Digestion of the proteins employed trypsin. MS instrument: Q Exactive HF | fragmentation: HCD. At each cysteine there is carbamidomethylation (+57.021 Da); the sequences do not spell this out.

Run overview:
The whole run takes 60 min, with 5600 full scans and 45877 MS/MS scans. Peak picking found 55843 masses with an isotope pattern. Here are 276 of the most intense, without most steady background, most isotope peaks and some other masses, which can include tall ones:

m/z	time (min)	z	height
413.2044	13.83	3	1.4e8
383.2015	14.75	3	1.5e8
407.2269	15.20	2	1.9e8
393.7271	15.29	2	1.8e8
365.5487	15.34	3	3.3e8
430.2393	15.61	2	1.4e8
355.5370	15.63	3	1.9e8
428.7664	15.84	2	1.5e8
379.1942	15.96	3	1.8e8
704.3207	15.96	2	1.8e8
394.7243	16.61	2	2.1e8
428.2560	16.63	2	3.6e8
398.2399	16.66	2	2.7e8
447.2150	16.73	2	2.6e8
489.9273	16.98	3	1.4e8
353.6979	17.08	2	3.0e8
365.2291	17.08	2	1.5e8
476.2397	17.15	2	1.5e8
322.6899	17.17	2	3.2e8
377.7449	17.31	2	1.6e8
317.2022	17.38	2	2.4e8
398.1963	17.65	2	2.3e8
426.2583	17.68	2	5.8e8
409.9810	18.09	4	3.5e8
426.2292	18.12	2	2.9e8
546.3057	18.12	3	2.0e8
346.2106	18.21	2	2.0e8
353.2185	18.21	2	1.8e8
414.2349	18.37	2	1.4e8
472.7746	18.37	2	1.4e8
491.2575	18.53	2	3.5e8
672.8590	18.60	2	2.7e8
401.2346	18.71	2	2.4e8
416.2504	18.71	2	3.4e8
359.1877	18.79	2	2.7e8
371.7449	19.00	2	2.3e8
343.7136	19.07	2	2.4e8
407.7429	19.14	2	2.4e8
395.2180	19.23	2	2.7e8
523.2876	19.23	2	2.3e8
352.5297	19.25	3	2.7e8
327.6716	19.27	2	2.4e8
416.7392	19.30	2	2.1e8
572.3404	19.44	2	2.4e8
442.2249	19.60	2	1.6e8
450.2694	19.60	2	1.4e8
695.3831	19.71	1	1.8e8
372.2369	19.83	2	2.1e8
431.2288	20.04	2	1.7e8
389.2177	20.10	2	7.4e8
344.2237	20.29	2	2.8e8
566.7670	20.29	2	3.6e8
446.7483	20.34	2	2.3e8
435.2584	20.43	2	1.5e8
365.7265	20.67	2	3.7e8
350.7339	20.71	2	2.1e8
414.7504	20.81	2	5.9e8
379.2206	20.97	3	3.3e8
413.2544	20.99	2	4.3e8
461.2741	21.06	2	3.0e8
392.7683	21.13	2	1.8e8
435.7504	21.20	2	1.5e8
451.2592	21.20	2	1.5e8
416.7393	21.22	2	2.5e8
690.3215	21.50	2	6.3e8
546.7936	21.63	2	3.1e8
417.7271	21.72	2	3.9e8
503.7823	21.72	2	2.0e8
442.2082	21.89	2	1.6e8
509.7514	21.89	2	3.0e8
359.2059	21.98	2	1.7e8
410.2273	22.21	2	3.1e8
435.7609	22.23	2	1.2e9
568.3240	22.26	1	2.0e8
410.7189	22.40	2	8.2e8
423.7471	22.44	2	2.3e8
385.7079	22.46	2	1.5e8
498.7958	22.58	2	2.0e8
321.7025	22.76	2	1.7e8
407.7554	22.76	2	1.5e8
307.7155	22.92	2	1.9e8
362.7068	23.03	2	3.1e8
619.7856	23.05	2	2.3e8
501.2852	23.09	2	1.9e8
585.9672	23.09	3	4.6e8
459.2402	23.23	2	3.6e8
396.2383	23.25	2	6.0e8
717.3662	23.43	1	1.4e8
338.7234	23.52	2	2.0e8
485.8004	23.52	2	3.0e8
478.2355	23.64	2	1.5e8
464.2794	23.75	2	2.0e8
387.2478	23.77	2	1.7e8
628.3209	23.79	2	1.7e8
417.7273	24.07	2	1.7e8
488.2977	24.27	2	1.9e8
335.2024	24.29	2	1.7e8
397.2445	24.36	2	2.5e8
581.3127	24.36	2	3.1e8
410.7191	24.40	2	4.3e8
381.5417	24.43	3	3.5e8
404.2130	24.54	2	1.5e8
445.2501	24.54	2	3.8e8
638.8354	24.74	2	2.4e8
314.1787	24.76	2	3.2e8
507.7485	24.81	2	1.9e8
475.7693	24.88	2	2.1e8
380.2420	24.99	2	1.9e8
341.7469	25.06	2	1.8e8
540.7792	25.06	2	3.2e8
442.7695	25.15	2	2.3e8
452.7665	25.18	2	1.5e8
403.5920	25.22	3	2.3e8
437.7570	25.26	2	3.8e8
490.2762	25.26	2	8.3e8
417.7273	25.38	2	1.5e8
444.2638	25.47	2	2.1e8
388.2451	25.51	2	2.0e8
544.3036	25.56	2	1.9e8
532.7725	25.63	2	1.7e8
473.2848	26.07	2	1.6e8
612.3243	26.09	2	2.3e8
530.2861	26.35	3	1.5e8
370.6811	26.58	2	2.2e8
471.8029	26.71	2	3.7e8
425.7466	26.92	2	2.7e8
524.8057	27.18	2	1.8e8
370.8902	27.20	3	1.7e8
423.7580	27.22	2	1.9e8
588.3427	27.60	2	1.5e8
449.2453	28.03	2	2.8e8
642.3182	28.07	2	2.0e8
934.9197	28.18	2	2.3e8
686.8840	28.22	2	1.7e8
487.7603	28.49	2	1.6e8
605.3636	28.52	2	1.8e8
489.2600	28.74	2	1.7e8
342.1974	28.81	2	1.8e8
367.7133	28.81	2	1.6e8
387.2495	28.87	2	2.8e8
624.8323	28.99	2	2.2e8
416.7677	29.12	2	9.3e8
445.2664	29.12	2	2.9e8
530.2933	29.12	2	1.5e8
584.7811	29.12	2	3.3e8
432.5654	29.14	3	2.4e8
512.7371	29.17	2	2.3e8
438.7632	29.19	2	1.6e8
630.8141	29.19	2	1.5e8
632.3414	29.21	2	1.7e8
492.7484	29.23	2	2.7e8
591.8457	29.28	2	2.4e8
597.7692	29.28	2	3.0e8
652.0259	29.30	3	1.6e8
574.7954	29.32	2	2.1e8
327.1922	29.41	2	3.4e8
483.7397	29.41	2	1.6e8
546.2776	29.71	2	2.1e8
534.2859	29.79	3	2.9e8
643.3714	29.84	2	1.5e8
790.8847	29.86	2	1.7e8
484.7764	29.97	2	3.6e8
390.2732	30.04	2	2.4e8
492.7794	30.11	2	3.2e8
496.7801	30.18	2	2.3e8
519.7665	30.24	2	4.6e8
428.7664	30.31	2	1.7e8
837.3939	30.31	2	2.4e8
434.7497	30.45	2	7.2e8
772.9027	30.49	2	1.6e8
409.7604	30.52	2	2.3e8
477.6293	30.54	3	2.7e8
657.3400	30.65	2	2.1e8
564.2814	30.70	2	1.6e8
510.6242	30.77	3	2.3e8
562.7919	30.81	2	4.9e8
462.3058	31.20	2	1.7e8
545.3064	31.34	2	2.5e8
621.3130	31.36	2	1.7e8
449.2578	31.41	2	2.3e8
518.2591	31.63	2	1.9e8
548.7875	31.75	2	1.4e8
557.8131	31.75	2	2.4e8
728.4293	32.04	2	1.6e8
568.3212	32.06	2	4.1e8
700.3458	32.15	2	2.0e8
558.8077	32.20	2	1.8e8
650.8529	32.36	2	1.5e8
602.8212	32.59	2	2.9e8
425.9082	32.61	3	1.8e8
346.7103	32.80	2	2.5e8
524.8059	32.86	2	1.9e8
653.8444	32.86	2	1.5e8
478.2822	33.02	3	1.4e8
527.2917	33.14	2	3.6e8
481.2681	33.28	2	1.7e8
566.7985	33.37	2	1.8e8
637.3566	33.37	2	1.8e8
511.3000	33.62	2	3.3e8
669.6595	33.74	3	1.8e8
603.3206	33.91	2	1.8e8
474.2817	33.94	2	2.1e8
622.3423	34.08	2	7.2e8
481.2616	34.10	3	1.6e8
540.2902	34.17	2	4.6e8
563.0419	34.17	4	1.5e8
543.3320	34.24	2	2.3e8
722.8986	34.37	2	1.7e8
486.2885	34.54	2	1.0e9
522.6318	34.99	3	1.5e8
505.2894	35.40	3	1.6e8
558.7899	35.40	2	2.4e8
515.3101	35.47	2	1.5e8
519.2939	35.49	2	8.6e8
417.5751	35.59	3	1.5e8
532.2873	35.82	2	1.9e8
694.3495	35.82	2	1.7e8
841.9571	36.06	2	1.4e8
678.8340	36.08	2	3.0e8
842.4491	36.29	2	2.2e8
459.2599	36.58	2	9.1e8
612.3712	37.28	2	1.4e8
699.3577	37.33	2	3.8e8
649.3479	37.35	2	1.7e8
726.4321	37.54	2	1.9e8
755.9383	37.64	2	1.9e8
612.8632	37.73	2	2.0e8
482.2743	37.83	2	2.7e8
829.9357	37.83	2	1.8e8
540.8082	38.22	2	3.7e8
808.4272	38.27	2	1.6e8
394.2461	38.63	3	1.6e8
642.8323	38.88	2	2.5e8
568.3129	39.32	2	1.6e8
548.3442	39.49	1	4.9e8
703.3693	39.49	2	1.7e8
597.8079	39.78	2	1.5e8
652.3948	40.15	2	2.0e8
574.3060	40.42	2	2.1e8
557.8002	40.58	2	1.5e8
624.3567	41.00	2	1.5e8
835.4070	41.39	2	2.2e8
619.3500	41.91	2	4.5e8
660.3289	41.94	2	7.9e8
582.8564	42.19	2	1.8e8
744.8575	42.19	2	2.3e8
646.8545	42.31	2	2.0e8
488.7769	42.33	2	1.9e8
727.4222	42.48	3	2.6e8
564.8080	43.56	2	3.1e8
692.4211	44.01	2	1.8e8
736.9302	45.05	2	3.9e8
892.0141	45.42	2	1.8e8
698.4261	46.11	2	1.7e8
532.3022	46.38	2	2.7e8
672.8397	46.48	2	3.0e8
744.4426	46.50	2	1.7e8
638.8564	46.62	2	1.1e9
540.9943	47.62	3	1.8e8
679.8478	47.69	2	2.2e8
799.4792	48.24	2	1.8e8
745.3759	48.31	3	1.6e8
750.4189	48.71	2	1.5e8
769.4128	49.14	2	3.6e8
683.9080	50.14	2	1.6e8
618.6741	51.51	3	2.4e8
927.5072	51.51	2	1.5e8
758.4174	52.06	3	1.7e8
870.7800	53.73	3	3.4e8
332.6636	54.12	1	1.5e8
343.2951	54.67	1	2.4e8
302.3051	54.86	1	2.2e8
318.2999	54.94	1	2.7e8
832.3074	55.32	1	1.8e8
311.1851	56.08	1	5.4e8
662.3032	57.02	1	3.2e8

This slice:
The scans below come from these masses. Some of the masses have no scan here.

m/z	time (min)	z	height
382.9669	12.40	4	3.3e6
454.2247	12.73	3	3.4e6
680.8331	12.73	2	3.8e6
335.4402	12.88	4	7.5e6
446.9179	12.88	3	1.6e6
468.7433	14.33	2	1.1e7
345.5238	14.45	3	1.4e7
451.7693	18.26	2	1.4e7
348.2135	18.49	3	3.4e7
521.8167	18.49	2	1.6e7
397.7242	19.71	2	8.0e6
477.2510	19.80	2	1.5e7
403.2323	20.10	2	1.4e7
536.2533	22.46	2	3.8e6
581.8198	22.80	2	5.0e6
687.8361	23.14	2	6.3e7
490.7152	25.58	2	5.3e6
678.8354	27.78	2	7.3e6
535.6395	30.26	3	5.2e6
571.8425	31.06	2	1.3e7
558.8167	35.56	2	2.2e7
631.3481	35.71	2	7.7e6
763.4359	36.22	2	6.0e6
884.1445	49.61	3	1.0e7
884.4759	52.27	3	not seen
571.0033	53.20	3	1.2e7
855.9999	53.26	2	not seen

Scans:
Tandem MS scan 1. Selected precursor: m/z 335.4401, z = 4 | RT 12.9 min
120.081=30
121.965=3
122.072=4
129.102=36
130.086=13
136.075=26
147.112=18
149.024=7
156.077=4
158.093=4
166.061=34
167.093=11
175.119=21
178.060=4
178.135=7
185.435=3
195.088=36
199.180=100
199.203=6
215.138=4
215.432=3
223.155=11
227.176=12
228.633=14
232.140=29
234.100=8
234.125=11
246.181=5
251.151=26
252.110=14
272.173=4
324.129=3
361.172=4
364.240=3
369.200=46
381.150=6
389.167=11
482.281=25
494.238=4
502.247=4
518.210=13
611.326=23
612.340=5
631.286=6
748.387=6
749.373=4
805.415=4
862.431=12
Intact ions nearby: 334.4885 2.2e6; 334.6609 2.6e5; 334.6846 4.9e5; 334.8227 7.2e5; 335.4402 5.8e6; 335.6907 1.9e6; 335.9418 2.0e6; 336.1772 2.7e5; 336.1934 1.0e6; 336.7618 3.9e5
Proposed peptide: LIIHGGHELHGR, very high, 99%
Annotation:
158.093	y1-NH3
167.093	int. HG-CO
175.119	y1
195.088	int. HG
199.180	a2
223.155	int. IH-CO
227.176	b2
232.140	y2
251.151	int. IH
252.110	int. HGG
324.129	int. GHE
369.200	y3
381.150	int. GGHE
389.167	int. HGGH
482.281	y4
611.326	y5
748.387	y6
805.415	y7
862.431	y8

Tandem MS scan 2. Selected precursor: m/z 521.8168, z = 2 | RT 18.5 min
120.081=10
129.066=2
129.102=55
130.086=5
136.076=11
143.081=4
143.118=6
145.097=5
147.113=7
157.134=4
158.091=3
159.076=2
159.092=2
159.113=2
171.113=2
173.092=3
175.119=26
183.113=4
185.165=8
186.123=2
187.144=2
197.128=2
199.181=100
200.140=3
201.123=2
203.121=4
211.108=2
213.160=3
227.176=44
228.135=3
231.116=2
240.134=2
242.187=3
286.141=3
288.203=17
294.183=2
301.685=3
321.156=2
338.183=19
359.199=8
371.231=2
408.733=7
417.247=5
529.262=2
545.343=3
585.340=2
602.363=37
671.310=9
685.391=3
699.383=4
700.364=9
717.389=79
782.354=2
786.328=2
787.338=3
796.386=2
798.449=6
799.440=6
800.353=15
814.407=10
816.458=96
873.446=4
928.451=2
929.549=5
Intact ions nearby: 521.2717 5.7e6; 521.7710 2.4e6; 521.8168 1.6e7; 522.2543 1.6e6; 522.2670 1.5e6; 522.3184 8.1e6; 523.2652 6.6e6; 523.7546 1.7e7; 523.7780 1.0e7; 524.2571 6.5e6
Proposed peptide: LIVN(+0.98)GKEIR, very high, 99%
Annotation:
158.091	y1-NH3
175.119	y1
185.165	int. IV-CO
186.123	int. GK
199.181	a2
213.160	int. IV
227.176	b2
288.203	y2
301.685	y5++
359.199	y6++
371.231	int. KEI
408.733	y7++
417.247	y3
545.343	y4
585.340	y5-NH3
602.363	y5
699.383	y6-H2O
700.364	y6-NH3
717.389	y6
798.449	y7-H2O
816.458	y7
929.549	y8

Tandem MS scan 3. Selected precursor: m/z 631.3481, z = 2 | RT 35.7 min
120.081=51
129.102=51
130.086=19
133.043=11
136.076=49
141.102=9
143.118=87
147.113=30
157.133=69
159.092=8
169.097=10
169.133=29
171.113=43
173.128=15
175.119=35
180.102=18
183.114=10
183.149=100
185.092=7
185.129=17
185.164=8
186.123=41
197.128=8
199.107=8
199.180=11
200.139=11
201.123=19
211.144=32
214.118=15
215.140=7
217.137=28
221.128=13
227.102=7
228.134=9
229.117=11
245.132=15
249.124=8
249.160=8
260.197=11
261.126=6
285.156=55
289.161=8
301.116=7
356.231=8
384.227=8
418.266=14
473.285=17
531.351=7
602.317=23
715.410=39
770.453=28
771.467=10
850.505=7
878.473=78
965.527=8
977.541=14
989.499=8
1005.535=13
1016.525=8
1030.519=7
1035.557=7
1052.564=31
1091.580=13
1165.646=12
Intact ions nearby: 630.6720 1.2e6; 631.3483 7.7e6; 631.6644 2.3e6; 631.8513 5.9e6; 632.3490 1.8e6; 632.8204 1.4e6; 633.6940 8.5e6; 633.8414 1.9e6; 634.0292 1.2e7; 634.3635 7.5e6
Proposed peptide: GINVYLEALNR, very high, 99%
Annotation:
136.076	Imm-Y
143.118	a2
171.113	b2
175.119	y1
285.156	b3
289.161	y2
356.231	a4
384.227	b4
473.285	y4
715.410	y6
878.473	y7
977.541	y8
1091.580	y9

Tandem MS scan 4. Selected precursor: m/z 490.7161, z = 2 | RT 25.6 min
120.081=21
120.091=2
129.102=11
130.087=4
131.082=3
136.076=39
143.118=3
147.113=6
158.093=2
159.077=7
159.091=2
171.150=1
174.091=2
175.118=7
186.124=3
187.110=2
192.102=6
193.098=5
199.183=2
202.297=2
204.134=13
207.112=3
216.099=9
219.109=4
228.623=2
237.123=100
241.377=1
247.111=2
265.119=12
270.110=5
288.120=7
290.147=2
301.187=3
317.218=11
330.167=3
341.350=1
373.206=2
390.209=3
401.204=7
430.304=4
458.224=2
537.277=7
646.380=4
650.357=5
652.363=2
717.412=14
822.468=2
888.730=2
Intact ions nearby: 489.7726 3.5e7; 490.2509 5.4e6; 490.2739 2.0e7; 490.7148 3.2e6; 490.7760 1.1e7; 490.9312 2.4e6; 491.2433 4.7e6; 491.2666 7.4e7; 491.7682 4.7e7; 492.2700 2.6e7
Proposed peptide: not identified

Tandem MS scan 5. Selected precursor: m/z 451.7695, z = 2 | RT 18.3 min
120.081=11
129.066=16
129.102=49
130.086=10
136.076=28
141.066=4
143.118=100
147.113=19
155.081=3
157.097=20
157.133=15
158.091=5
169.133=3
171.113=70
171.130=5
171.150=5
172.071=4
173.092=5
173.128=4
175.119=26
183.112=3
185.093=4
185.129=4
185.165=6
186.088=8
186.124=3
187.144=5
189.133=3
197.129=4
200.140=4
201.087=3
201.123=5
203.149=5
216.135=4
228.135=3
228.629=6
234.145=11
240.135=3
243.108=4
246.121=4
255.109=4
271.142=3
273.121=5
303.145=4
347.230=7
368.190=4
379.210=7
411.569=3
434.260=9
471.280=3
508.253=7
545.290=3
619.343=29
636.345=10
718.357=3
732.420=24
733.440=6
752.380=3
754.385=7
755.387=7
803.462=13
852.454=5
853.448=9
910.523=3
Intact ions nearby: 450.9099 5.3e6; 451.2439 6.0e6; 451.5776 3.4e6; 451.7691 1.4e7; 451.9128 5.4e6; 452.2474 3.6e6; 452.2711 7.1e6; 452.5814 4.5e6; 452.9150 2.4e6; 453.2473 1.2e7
Proposed peptide: VALGQSLSK, very high, 99%
Annotation:
129.102	y1-H2O
130.086	y1-NH3
143.118	a2
147.113	y1
157.133	int. AL-CO
158.091	int. GQ-CO
171.113	b2
173.128	int. SL-CO
183.112	int. SL-H2O
185.129	int. AL
186.088	int. GQ
201.123	int. SL
216.135	y2-H2O
234.145	y2
255.109	int. GQS-H2O
273.121	int. GQS
347.230	y3
434.260	y4
545.290	y5-NH3
619.343	y6
732.420	y7
803.462	y8

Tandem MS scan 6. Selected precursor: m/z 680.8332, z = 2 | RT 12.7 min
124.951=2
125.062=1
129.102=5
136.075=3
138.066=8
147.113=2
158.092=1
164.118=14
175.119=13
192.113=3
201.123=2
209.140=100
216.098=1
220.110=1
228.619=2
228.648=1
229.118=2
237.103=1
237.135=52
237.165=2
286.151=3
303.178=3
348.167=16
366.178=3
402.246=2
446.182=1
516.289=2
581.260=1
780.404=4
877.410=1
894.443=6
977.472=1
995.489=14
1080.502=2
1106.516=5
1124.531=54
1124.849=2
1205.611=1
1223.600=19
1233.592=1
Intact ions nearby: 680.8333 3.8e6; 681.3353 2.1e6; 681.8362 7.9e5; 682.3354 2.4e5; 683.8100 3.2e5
Proposed peptide: HVETNTYNVQR, very high, 99%
Annotation:
136.075	Imm-Y
158.092	y1-NH3
175.119	y1
201.123	int. VE-CO
209.140	a2
216.098	int. TN
229.118	int. VE
237.135	b2
286.151	y2-NH3
303.178	y2
348.167	b3-H2O
366.178	b3
402.246	y3
516.289	y4
780.404	y6
877.410	y7-NH3
894.443	y7
977.472	y8-H2O
995.489	y8
1106.516	y9-H2O
1124.531	y9
1223.600	y10

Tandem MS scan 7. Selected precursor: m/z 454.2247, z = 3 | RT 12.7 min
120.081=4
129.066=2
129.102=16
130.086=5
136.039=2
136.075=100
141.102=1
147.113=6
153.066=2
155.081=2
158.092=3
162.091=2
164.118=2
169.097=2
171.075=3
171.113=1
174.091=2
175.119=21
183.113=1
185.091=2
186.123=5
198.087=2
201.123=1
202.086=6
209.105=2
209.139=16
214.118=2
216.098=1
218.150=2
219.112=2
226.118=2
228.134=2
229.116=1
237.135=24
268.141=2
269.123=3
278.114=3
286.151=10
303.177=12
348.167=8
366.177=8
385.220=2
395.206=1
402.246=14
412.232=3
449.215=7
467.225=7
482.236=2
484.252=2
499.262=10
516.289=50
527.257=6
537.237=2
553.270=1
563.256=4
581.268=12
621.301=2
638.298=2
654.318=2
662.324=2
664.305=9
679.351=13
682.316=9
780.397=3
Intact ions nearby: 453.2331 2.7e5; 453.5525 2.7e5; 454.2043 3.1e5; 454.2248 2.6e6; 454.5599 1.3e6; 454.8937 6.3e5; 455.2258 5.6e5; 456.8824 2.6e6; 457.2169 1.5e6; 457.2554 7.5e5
The same neutral mass as scan 6, in a different charge state and at about the same time. The peaks in common include that scan's b2, b3, y1, y2, y3, y4 and y6.
Proposed peptide: HVETNTYNVQR, very high, 99%
Annotation:
136.075	Imm-Y
158.092	y1-NH3
175.119	y1
186.123	int. NV-CO
198.087	int. TN-H2O
201.123	int. VE-CO
209.139	a2
214.118	int. NV
216.098	int. TN
228.134	int. VQ
229.116	int. VE
237.135	b2
278.114	int. YN
286.151	y2-NH3
303.177	y2
348.167	b3-H2O
366.177	b3
385.220	y3-NH3
402.246	y3
449.215	b4-H2O
467.225	b4
499.262	y4-NH3
516.289	y4
553.270	a5
563.256	b5-H2O
581.268	b5
654.318	a6
662.324	y5-NH3
664.305	b6-H2O
679.351	y5
682.316	b6
780.397	y6

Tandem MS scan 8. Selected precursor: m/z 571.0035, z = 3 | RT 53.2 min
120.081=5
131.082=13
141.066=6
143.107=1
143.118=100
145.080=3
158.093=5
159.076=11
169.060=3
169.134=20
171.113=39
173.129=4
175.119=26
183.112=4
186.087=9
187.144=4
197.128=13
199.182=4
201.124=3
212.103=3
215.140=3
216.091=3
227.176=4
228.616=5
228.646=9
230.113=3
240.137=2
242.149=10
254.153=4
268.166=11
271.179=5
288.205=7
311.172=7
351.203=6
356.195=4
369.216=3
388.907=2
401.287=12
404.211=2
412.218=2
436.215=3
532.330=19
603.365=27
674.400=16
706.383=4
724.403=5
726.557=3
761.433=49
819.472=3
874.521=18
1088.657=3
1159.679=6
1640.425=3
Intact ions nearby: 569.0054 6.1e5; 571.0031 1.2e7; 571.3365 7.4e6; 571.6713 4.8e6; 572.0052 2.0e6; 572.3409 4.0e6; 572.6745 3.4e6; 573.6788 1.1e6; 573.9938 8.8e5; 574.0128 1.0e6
Proposed peptide: GIANPVATILSAAMLLR, very high, 99%
Annotation:
131.082	int. SA-CO
141.066	int. SA-H2O
143.118	a2
158.093	y1-NH3
159.076	int. SA
169.134	int. PV-CO
171.113	b2
173.129	int. LS-CO
175.119	y1
183.112	int. LS-H2O
186.087	int. AN
187.144	int. TI-CO
197.128	int. PV
199.182	int. IL-CO
201.124	int. LS
212.103	int. NP
215.140	int. TI
227.176	int. IL
230.113	int. SAA
242.149	b3
268.166	int. PVA
271.179	y2-NH3
288.205	y2
311.172	int. NPV
356.195	b4
401.287	y3
436.215	b5-NH3
532.330	y4
603.365	y5
674.400	y6
706.383	b8-H2O
724.403	b8
761.433	y7
819.472	b9-H2O
874.521	y8
1088.657	y10
1159.679	y11

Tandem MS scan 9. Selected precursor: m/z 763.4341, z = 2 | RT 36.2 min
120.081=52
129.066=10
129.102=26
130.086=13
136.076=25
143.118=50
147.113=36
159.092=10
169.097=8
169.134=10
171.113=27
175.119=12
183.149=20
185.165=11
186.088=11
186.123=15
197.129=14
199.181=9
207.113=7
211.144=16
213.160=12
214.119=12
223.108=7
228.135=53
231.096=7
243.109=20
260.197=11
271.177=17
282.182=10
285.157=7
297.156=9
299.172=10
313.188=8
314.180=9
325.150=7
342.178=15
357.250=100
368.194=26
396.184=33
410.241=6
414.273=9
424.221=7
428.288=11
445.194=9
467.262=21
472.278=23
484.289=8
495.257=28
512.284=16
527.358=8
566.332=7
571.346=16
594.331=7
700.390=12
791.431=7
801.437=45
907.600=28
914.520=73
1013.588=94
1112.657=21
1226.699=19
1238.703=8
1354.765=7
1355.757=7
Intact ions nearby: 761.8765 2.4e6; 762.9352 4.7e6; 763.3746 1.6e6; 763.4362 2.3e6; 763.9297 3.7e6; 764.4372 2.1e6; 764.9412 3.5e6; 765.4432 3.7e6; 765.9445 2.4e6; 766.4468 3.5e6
Proposed peptide: GLGANVVITEVDPIK at M+1, very high, 99%
Annotation:
129.066	int. GA
129.102	y1-H2O
130.086	y1-NH3
143.118	a2
147.113	y1
171.113	b2
183.149	int. PI-CO
185.165	int. VI-CO
186.088	int. AN
186.123	int. NV-CO
211.144	int. PI
213.160	int. VI
214.119	int. NV
228.135	b3
231.096	int. TE
243.109	int. GAN
260.197	y2
271.177	a4
285.157	int. ANV
299.172	b4
313.188	int. NVV
342.178	int. GANV
357.250	y3
396.184	b5-NH3
445.194	int. TEVD
472.278	y4
484.289	a6
495.257	b6-NH3
512.284	b6
571.346	y5
594.331	b7-NH3
700.390	y6
801.437	y7
914.520	y8
1013.588	y9
1112.657	y10
1226.699	y11
1354.765	y13
1355.757	y13 isotope

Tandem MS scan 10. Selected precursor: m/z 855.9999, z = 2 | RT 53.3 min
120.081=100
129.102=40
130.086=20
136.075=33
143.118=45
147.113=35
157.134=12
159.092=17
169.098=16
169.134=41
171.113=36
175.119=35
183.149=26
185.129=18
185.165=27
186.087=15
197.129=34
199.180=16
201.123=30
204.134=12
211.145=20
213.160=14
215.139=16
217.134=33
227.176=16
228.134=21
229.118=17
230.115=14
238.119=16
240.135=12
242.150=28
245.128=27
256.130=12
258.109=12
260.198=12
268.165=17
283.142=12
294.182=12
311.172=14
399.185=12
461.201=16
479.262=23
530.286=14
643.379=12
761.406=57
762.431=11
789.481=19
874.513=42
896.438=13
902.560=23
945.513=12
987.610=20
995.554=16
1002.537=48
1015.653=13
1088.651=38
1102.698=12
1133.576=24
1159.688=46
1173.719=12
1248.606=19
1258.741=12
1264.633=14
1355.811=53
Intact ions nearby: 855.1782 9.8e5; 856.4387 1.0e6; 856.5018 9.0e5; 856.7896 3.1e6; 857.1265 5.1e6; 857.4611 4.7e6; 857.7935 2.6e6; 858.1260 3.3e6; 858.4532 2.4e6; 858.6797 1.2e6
The same neutral mass as scan 8, at another charge and at about the same time. Shared peaks include scan 8's b2, b3, y1, y8, y10 and y11.
Proposed peptide: GIANPVATILSAAMLLR, very high, 99%
Annotation:
143.118	a2
171.113	b2
175.119	y1
230.115	int. SAA
242.150	b3
268.165	int. PVA
283.142	int. ANP
311.172	int. NPV
762.431	y15-NH3++
874.513	y8
987.610	y9
1088.651	y10
1159.688	y11
1355.811	y13

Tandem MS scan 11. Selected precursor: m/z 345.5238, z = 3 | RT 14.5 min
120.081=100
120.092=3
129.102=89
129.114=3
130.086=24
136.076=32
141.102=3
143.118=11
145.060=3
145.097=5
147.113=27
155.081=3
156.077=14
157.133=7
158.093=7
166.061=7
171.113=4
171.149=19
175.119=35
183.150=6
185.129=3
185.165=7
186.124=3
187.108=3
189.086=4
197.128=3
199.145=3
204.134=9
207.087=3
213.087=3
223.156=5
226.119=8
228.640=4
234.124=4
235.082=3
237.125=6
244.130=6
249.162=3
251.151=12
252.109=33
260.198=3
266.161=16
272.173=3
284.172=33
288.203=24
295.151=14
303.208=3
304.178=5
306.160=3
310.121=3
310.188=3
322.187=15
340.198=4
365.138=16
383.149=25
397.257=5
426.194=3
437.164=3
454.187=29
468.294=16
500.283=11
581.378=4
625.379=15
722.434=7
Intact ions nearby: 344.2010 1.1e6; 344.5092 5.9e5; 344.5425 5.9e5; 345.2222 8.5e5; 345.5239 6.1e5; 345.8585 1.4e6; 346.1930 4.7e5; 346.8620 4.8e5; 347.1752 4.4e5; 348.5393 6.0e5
Proposed peptide: HNMAIAIHK, very high, 99%
Annotation:
129.102	y1-H2O
130.086	y1-NH3
147.113	y1
235.082	b2-NH3
252.109	b2
266.161	y2-H2O
284.172	y2
322.187	int. AIH
365.138	b3-H2O
383.149	b3
397.257	y3
426.194	a4
437.164	b4-NH3
454.187	b4
468.294	y4
581.378	y5

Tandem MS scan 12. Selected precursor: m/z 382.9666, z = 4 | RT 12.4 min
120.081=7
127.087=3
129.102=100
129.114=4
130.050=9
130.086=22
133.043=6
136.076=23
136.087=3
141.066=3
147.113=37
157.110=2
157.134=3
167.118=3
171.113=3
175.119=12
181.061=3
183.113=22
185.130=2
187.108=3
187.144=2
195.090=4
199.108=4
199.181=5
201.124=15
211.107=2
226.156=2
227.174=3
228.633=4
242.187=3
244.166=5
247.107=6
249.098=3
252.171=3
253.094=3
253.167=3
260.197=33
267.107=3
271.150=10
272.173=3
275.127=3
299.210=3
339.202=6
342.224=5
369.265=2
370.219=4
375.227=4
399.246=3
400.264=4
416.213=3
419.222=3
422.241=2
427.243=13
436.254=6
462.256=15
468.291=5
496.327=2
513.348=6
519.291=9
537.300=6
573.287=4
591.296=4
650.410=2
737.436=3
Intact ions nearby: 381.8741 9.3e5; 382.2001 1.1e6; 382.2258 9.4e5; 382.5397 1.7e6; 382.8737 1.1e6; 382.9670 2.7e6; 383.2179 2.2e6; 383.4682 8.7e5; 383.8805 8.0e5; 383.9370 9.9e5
Proposed peptide: RGGVGHDLSHIRPK, very high, 99%
Annotation:
129.102	y1-H2O
129.114	a1
130.086	y1-NH3
147.113	y1
226.156	y2-H2O
244.166	y2
271.150	b3
342.224	a4
370.219	b4
399.246	a5
400.264	y3
427.243	b5
496.327	y4-NH3
513.348	y4
650.410	y5
737.436	y6

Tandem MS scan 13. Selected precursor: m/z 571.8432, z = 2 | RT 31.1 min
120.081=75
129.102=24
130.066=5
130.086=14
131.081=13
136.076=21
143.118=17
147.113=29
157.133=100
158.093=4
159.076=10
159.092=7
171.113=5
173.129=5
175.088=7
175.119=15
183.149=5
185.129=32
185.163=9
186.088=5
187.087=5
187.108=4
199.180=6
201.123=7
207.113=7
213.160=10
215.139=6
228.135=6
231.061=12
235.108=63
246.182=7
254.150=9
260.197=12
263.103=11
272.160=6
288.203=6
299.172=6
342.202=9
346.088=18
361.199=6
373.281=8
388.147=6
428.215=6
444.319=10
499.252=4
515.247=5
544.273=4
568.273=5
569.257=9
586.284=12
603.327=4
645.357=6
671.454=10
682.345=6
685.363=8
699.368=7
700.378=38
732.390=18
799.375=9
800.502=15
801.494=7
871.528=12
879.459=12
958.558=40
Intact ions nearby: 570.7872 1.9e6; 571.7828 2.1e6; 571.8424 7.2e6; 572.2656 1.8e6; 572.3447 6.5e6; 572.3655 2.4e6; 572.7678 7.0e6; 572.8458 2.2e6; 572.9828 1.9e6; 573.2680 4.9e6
Proposed peptide: ALSAENLAIIK, very high, 99%
Annotation:
129.102	y1-H2O
130.086	y1-NH3
147.113	y1
157.133	a2
185.129	b2
254.150	b3-H2O
260.197	y2
272.160	b3
299.172	int. NLA
373.281	y3
428.215	int. AENL
444.319	y4
568.273	b6-H2O
569.257	b6-NH3
586.284	b6
682.345	b7-NH3
699.368	b7
871.528	y8
958.558	y9

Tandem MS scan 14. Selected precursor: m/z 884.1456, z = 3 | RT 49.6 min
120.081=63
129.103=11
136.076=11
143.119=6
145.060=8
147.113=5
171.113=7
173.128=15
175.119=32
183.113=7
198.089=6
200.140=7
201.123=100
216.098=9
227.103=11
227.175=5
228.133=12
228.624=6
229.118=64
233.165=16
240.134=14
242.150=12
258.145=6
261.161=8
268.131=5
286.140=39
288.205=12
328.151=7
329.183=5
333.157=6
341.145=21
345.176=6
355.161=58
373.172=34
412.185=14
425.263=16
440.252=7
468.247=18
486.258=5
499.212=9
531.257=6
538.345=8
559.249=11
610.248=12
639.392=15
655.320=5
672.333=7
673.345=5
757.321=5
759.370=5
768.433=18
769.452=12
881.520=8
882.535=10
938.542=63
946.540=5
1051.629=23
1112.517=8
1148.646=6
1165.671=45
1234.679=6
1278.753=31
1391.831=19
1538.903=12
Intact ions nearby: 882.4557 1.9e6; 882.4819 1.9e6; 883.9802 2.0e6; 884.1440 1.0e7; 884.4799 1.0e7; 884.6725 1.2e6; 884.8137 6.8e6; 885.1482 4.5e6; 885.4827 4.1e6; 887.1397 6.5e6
Proposed peptide: DLGSIQSPENAFLLNLGLETLHLR, very high, 99%
Annotation:
120.081	Imm-F
143.119	int. LG-CO
145.060	int. GS
171.113	int. LG
175.119	y1
198.089	int. QS-H2O
200.140	int. LN-CO
201.123	a2
216.098	int. QS
227.103	int. PE
227.175	int. LL
228.133	int. LN
229.118	b2
242.150	int. IQ
258.145	a3
261.161	y4-NH3++
268.131	b3-H2O
286.140	b3
288.205	y2
329.183	int. SIQ
333.157	int. NAF
341.145	int. PEN
345.176	a4
355.161	b4-H2O
373.172	b4
412.185	int. PENA
425.263	y3
468.247	b5-H2O
486.258	b5
538.345	y4
559.249	int. PENAF
639.392	y5
672.333	int. PENAFL
768.433	y6
881.520	y7
938.542	y8
1051.629	y9
1112.517	b11
1148.646	y10-NH3
1165.671	y10
1278.753	y11
1391.831	y12
1538.903	y13

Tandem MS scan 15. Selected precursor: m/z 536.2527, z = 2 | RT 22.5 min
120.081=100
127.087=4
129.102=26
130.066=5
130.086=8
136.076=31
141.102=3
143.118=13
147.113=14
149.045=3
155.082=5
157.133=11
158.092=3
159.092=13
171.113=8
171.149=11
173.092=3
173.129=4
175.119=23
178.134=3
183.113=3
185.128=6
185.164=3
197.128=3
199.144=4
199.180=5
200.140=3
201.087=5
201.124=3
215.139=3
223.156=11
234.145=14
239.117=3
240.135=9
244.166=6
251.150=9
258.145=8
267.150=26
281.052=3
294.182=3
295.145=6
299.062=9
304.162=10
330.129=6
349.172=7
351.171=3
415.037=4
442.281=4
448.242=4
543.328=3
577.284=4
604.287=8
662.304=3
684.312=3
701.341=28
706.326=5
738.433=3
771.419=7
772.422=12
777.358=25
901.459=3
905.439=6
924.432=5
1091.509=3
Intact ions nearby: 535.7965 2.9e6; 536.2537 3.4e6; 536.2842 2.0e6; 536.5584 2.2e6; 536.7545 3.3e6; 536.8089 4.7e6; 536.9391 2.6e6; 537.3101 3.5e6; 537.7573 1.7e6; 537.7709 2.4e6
Proposed peptide: FFAEEVDSK, very high, 99%
Annotation:
120.081	Imm-F
129.102	y1-H2O
130.086	y1-NH3
147.113	y1
234.145	y2
267.150	a2
295.145	b2
330.129	int. AEE
349.172	y3
448.242	y4
577.284	y5
706.326	y6
777.358	y7
924.432	y8

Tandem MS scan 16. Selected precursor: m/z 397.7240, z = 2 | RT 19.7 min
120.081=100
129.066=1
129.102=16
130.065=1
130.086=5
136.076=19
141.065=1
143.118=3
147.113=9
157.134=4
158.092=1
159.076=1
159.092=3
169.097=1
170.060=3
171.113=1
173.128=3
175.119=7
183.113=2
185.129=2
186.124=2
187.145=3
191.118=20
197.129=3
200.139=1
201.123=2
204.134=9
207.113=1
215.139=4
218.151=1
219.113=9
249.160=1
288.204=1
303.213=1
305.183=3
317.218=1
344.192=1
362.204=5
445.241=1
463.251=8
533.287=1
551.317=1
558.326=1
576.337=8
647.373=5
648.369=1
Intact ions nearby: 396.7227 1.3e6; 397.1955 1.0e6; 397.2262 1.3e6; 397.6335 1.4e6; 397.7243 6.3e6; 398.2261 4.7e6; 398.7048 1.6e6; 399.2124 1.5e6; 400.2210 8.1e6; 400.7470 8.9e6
Proposed peptide: FALTGTGK, very high, 99%
Annotation:
120.081	Imm-F
129.102	y1-H2O
130.086	y1-NH3
141.065	int. TG-H2O
147.113	y1
157.134	int. AL-CO
159.076	int. TG
185.129	int. AL
186.124	y2-H2O
187.145	int. LT-CO
191.118	a2
197.129	int. LT-H2O
204.134	y2
215.139	int. LT
219.113	b2
305.183	y3
344.192	y4-H2O
362.204	y4
445.241	y5-H2O
463.251	y5
558.326	y6-H2O
576.337	y6
647.373	y7

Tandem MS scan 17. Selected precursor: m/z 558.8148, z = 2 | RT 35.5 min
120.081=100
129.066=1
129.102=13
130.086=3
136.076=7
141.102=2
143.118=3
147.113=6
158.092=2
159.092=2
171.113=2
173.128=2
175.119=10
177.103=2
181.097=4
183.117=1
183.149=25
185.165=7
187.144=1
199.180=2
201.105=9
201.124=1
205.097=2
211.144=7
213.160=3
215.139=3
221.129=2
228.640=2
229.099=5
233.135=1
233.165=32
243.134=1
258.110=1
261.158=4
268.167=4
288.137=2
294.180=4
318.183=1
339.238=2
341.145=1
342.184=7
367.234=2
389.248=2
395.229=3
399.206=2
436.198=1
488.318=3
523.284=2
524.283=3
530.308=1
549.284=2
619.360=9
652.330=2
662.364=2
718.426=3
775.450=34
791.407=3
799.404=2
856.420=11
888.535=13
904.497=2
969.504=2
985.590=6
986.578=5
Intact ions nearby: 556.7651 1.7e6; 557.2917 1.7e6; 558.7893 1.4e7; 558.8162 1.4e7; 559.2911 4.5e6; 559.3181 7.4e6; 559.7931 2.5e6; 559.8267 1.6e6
Proposed peptide: MPIGVMVTLR, very high, 99%
Annotation:
158.092	y1-NH3
175.119	y1
201.105	a2
229.099	b2
268.167	int. PIG
288.137	int. GVM
342.184	b3
367.234	int. PIGV
389.248	y3
399.206	b4
488.318	y4
619.360	y5
718.426	y6
775.450	y7
888.535	y8
985.590	y9
Likely interfering peptide: FLGFEQTFK (2+, m/z 558.79): y1 147.113, b2 261.158, y2 294.180, b3 318.183, y3 395.229, y4 523.284, y5 652.330, y6 799.404, y7 856.420, y8 969.504

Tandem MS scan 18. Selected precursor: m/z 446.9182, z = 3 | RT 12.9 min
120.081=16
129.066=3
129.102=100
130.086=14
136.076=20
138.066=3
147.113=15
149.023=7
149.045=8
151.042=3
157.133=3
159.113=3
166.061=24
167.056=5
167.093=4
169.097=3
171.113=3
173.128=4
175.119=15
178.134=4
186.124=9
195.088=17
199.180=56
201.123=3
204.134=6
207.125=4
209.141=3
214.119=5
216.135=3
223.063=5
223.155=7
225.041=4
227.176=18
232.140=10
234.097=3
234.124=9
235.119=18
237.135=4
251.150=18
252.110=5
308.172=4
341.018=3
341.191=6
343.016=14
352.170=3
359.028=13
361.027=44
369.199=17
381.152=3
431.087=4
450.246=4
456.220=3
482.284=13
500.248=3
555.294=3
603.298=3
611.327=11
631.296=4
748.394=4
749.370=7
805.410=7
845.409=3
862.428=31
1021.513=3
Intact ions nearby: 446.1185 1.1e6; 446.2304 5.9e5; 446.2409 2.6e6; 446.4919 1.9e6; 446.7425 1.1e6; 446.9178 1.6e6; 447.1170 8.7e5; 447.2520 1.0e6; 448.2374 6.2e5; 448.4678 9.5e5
Same neutral mass as scan 1, at another charge and at about the same time. Shared peaks include that scan's b2, y1, y2, y3, y4, y5, y7 and y8.
Proposed peptide: LIIHGGHELHGR, very high, 99%
Annotation:
175.119	y1
199.180	a2
227.176	b2
232.140	y2
252.110	int. HGG
308.172	int. IHG
352.170	y3-NH3
369.199	y3
381.152	int. GGHE
482.284	y4
500.248	y9++
611.327	y5
805.410	y7
845.409	y8-NH3
862.428	y8

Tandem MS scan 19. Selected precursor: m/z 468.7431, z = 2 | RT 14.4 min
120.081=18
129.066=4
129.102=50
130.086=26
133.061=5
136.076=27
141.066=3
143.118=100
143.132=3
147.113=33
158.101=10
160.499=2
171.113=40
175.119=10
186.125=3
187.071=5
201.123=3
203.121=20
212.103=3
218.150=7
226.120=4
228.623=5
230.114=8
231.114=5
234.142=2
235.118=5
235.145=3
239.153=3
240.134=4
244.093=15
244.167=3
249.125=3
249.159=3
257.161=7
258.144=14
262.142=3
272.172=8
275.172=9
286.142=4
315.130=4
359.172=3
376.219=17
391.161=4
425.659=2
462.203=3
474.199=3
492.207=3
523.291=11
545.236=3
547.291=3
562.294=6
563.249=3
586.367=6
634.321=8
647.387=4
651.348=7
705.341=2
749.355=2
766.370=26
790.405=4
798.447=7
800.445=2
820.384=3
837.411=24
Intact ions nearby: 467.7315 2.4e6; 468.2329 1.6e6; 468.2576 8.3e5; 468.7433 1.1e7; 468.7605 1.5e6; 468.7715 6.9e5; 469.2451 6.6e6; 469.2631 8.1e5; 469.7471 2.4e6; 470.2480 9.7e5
Proposed peptide: VADQFTQK, very high, 99%
Annotation:
120.081	Imm-F
129.102	y1-H2O
130.086	y1-NH3
143.118	a2
147.113	y1
171.113	b2
187.071	int. AD
212.103	int. TQ-H2O
230.114	int. TQ
231.114	int. FT-H2O
244.093	int. DQ
249.125	int. FT
257.161	y2-H2O
258.144	a3
275.172	y2
286.142	b3
315.130	int. ADQ
376.219	y3
391.161	int. DQF
492.207	int. DQFT
523.291	y4
634.321	y5-NH3
651.348	y5
766.370	y6
820.384	y7-NH3
837.411	y7

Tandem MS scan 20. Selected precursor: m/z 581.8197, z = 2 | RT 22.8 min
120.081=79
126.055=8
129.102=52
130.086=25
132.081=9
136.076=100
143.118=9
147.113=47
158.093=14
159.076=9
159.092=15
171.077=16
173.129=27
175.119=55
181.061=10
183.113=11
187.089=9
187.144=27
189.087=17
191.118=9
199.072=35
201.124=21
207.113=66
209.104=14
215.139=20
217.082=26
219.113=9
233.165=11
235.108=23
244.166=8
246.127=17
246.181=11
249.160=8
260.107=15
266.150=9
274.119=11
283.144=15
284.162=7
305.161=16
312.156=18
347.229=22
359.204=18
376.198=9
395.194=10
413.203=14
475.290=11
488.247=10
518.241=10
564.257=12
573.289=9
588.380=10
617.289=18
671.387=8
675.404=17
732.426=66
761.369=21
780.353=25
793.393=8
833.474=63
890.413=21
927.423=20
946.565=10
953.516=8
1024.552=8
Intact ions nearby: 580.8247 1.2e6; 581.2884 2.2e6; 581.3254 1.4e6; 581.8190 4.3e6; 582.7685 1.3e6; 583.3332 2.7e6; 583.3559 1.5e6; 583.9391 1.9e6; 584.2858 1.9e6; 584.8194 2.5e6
Proposed peptide: ESLTGSLQTVK, very high, 99%
Annotation:
129.102	y1-H2O
130.086	y1-NH3
147.113	y1
189.087	a2
199.072	b2-H2O
217.082	b2
246.181	y2
312.156	b3-H2O
347.229	y3
413.203	b4-H2O
475.290	y4
675.404	y6
732.426	y7
833.474	y8
946.565	y9

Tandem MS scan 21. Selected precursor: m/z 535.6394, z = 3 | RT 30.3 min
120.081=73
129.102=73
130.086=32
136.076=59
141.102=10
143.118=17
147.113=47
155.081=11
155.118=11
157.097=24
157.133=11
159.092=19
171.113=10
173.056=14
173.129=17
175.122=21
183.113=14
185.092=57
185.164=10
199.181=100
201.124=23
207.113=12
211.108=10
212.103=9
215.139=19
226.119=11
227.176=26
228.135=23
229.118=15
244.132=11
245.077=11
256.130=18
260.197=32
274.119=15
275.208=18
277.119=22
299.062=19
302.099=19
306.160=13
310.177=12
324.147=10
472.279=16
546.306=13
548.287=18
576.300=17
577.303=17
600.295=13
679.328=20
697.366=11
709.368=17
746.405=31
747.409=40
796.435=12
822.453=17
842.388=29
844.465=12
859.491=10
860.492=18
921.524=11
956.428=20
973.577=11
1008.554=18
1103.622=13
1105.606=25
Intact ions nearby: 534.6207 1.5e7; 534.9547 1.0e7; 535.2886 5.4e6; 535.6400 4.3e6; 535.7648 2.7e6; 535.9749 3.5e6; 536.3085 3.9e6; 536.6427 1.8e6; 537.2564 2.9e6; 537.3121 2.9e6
Proposed peptide: LITTAPSVIYHVYK, very high, 99%
Annotation:
129.102	y1-H2O
130.086	y1-NH3
136.076	Imm-Y
147.113	y1
199.181	a2
227.176	b2
256.130	int. APS
310.177	y2
546.306	y4
697.366	int. PSVIYH
709.368	y5
822.453	y6
921.524	y7
1008.554	y8
1105.606	y9

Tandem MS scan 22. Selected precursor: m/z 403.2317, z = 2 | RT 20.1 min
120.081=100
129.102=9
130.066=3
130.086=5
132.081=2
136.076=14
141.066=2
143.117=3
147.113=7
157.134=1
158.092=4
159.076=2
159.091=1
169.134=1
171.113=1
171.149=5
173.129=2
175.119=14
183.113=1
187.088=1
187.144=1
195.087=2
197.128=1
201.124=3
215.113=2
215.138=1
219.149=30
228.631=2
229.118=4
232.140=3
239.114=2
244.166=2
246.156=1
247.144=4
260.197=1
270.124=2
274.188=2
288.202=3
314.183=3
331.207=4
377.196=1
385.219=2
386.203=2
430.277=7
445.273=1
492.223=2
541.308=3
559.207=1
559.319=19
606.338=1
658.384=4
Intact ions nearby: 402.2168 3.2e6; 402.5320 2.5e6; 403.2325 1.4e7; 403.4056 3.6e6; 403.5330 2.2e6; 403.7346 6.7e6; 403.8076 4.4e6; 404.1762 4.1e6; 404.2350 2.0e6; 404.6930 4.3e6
Proposed peptide: FVEVVGR, very high, 99%
Annotation:
120.081	Imm-F
158.092	y1-NH3
175.119	y1
201.124	int. VE-CO
215.113	y2-NH3
219.149	a2
229.118	int. VE
232.140	y2
247.144	b2
314.183	y3-NH3
331.207	y3
430.277	y4
541.308	y5-H2O
559.319	y5
658.384	y6

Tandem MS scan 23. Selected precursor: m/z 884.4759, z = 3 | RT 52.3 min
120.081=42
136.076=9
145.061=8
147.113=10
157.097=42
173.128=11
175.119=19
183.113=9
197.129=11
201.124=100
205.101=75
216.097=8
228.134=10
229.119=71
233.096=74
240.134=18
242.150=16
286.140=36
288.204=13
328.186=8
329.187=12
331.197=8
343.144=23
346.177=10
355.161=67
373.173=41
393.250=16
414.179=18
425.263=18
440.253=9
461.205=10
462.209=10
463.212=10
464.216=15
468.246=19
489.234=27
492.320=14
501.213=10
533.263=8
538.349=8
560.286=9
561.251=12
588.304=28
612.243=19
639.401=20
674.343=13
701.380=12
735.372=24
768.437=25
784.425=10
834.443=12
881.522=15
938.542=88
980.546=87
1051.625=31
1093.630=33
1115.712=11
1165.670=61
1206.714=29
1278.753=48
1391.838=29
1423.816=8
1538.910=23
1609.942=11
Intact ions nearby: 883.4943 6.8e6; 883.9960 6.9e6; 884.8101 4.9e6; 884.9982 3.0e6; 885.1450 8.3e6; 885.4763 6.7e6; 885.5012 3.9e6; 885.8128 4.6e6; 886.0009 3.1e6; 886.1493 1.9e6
Proposed peptide: DLGSIQSPENAFLLNLGLETLHLR at M+1, moderate, 75%; or DLGSIQSPEN(+0.98)AFLLNLGLETLHLR, very low, 15%; or DLGSIQ(+0.98)SPENAFLLNLGLETLHLR, very low, 5%
Deamidation and a 13C precursor both add about 1 Da.
Annotation, assuming the first:
120.081	Imm-F
145.061	int. GS
175.119	y1
201.124	a2
216.097	int. QS
228.134	int. LN
229.119	b2
242.150	int. IQ
286.140	b3
288.204	y2
355.161	b4-H2O
373.173	b4
425.263	y3
468.246	b5-H2O
538.349	y4
639.401	y5
768.437	y6
881.522	y7
938.542	y8
1051.625	y9
1165.670	y10
1278.753	y11
1391.838	y12
1538.910	y13
1609.942	y14

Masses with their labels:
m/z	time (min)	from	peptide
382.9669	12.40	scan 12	RGGVGHDLSHIRPK
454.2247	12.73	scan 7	HVETNTYNVQR
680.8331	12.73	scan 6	HVETNTYNVQR
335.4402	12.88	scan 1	LIIHGGHELHGR
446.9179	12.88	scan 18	LIIHGGHELHGR
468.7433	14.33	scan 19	VADQFTQK
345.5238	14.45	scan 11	HNMAIAIHK
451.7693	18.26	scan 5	VALGQSLSK
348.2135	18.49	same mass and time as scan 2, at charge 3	LIVN(+0.98)GKEIR
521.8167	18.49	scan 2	LIVN(+0.98)GKEIR
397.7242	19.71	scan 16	FALTGTGK
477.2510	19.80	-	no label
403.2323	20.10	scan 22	FVEVVGR
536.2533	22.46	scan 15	FFAEEVDSK
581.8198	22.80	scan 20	ESLTGSLQTVK
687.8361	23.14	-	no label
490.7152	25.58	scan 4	no label
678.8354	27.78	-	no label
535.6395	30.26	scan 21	LITTAPSVIYHVYK
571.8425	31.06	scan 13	ALSAENLAIIK
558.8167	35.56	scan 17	MPIGVMVTLR
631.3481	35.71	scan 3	GINVYLEALNR
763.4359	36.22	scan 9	GLGANVVITEVDPIK at M+1
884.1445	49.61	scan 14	DLGSIQSPENAFLLNLGLETLHLR
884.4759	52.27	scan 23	DLGSIQSPENAFLLNLGLETLHLR at M+1 (uncertain)
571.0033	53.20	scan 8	GIANPVATILSAAMLLR
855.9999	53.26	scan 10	GIANPVATILSAAMLLR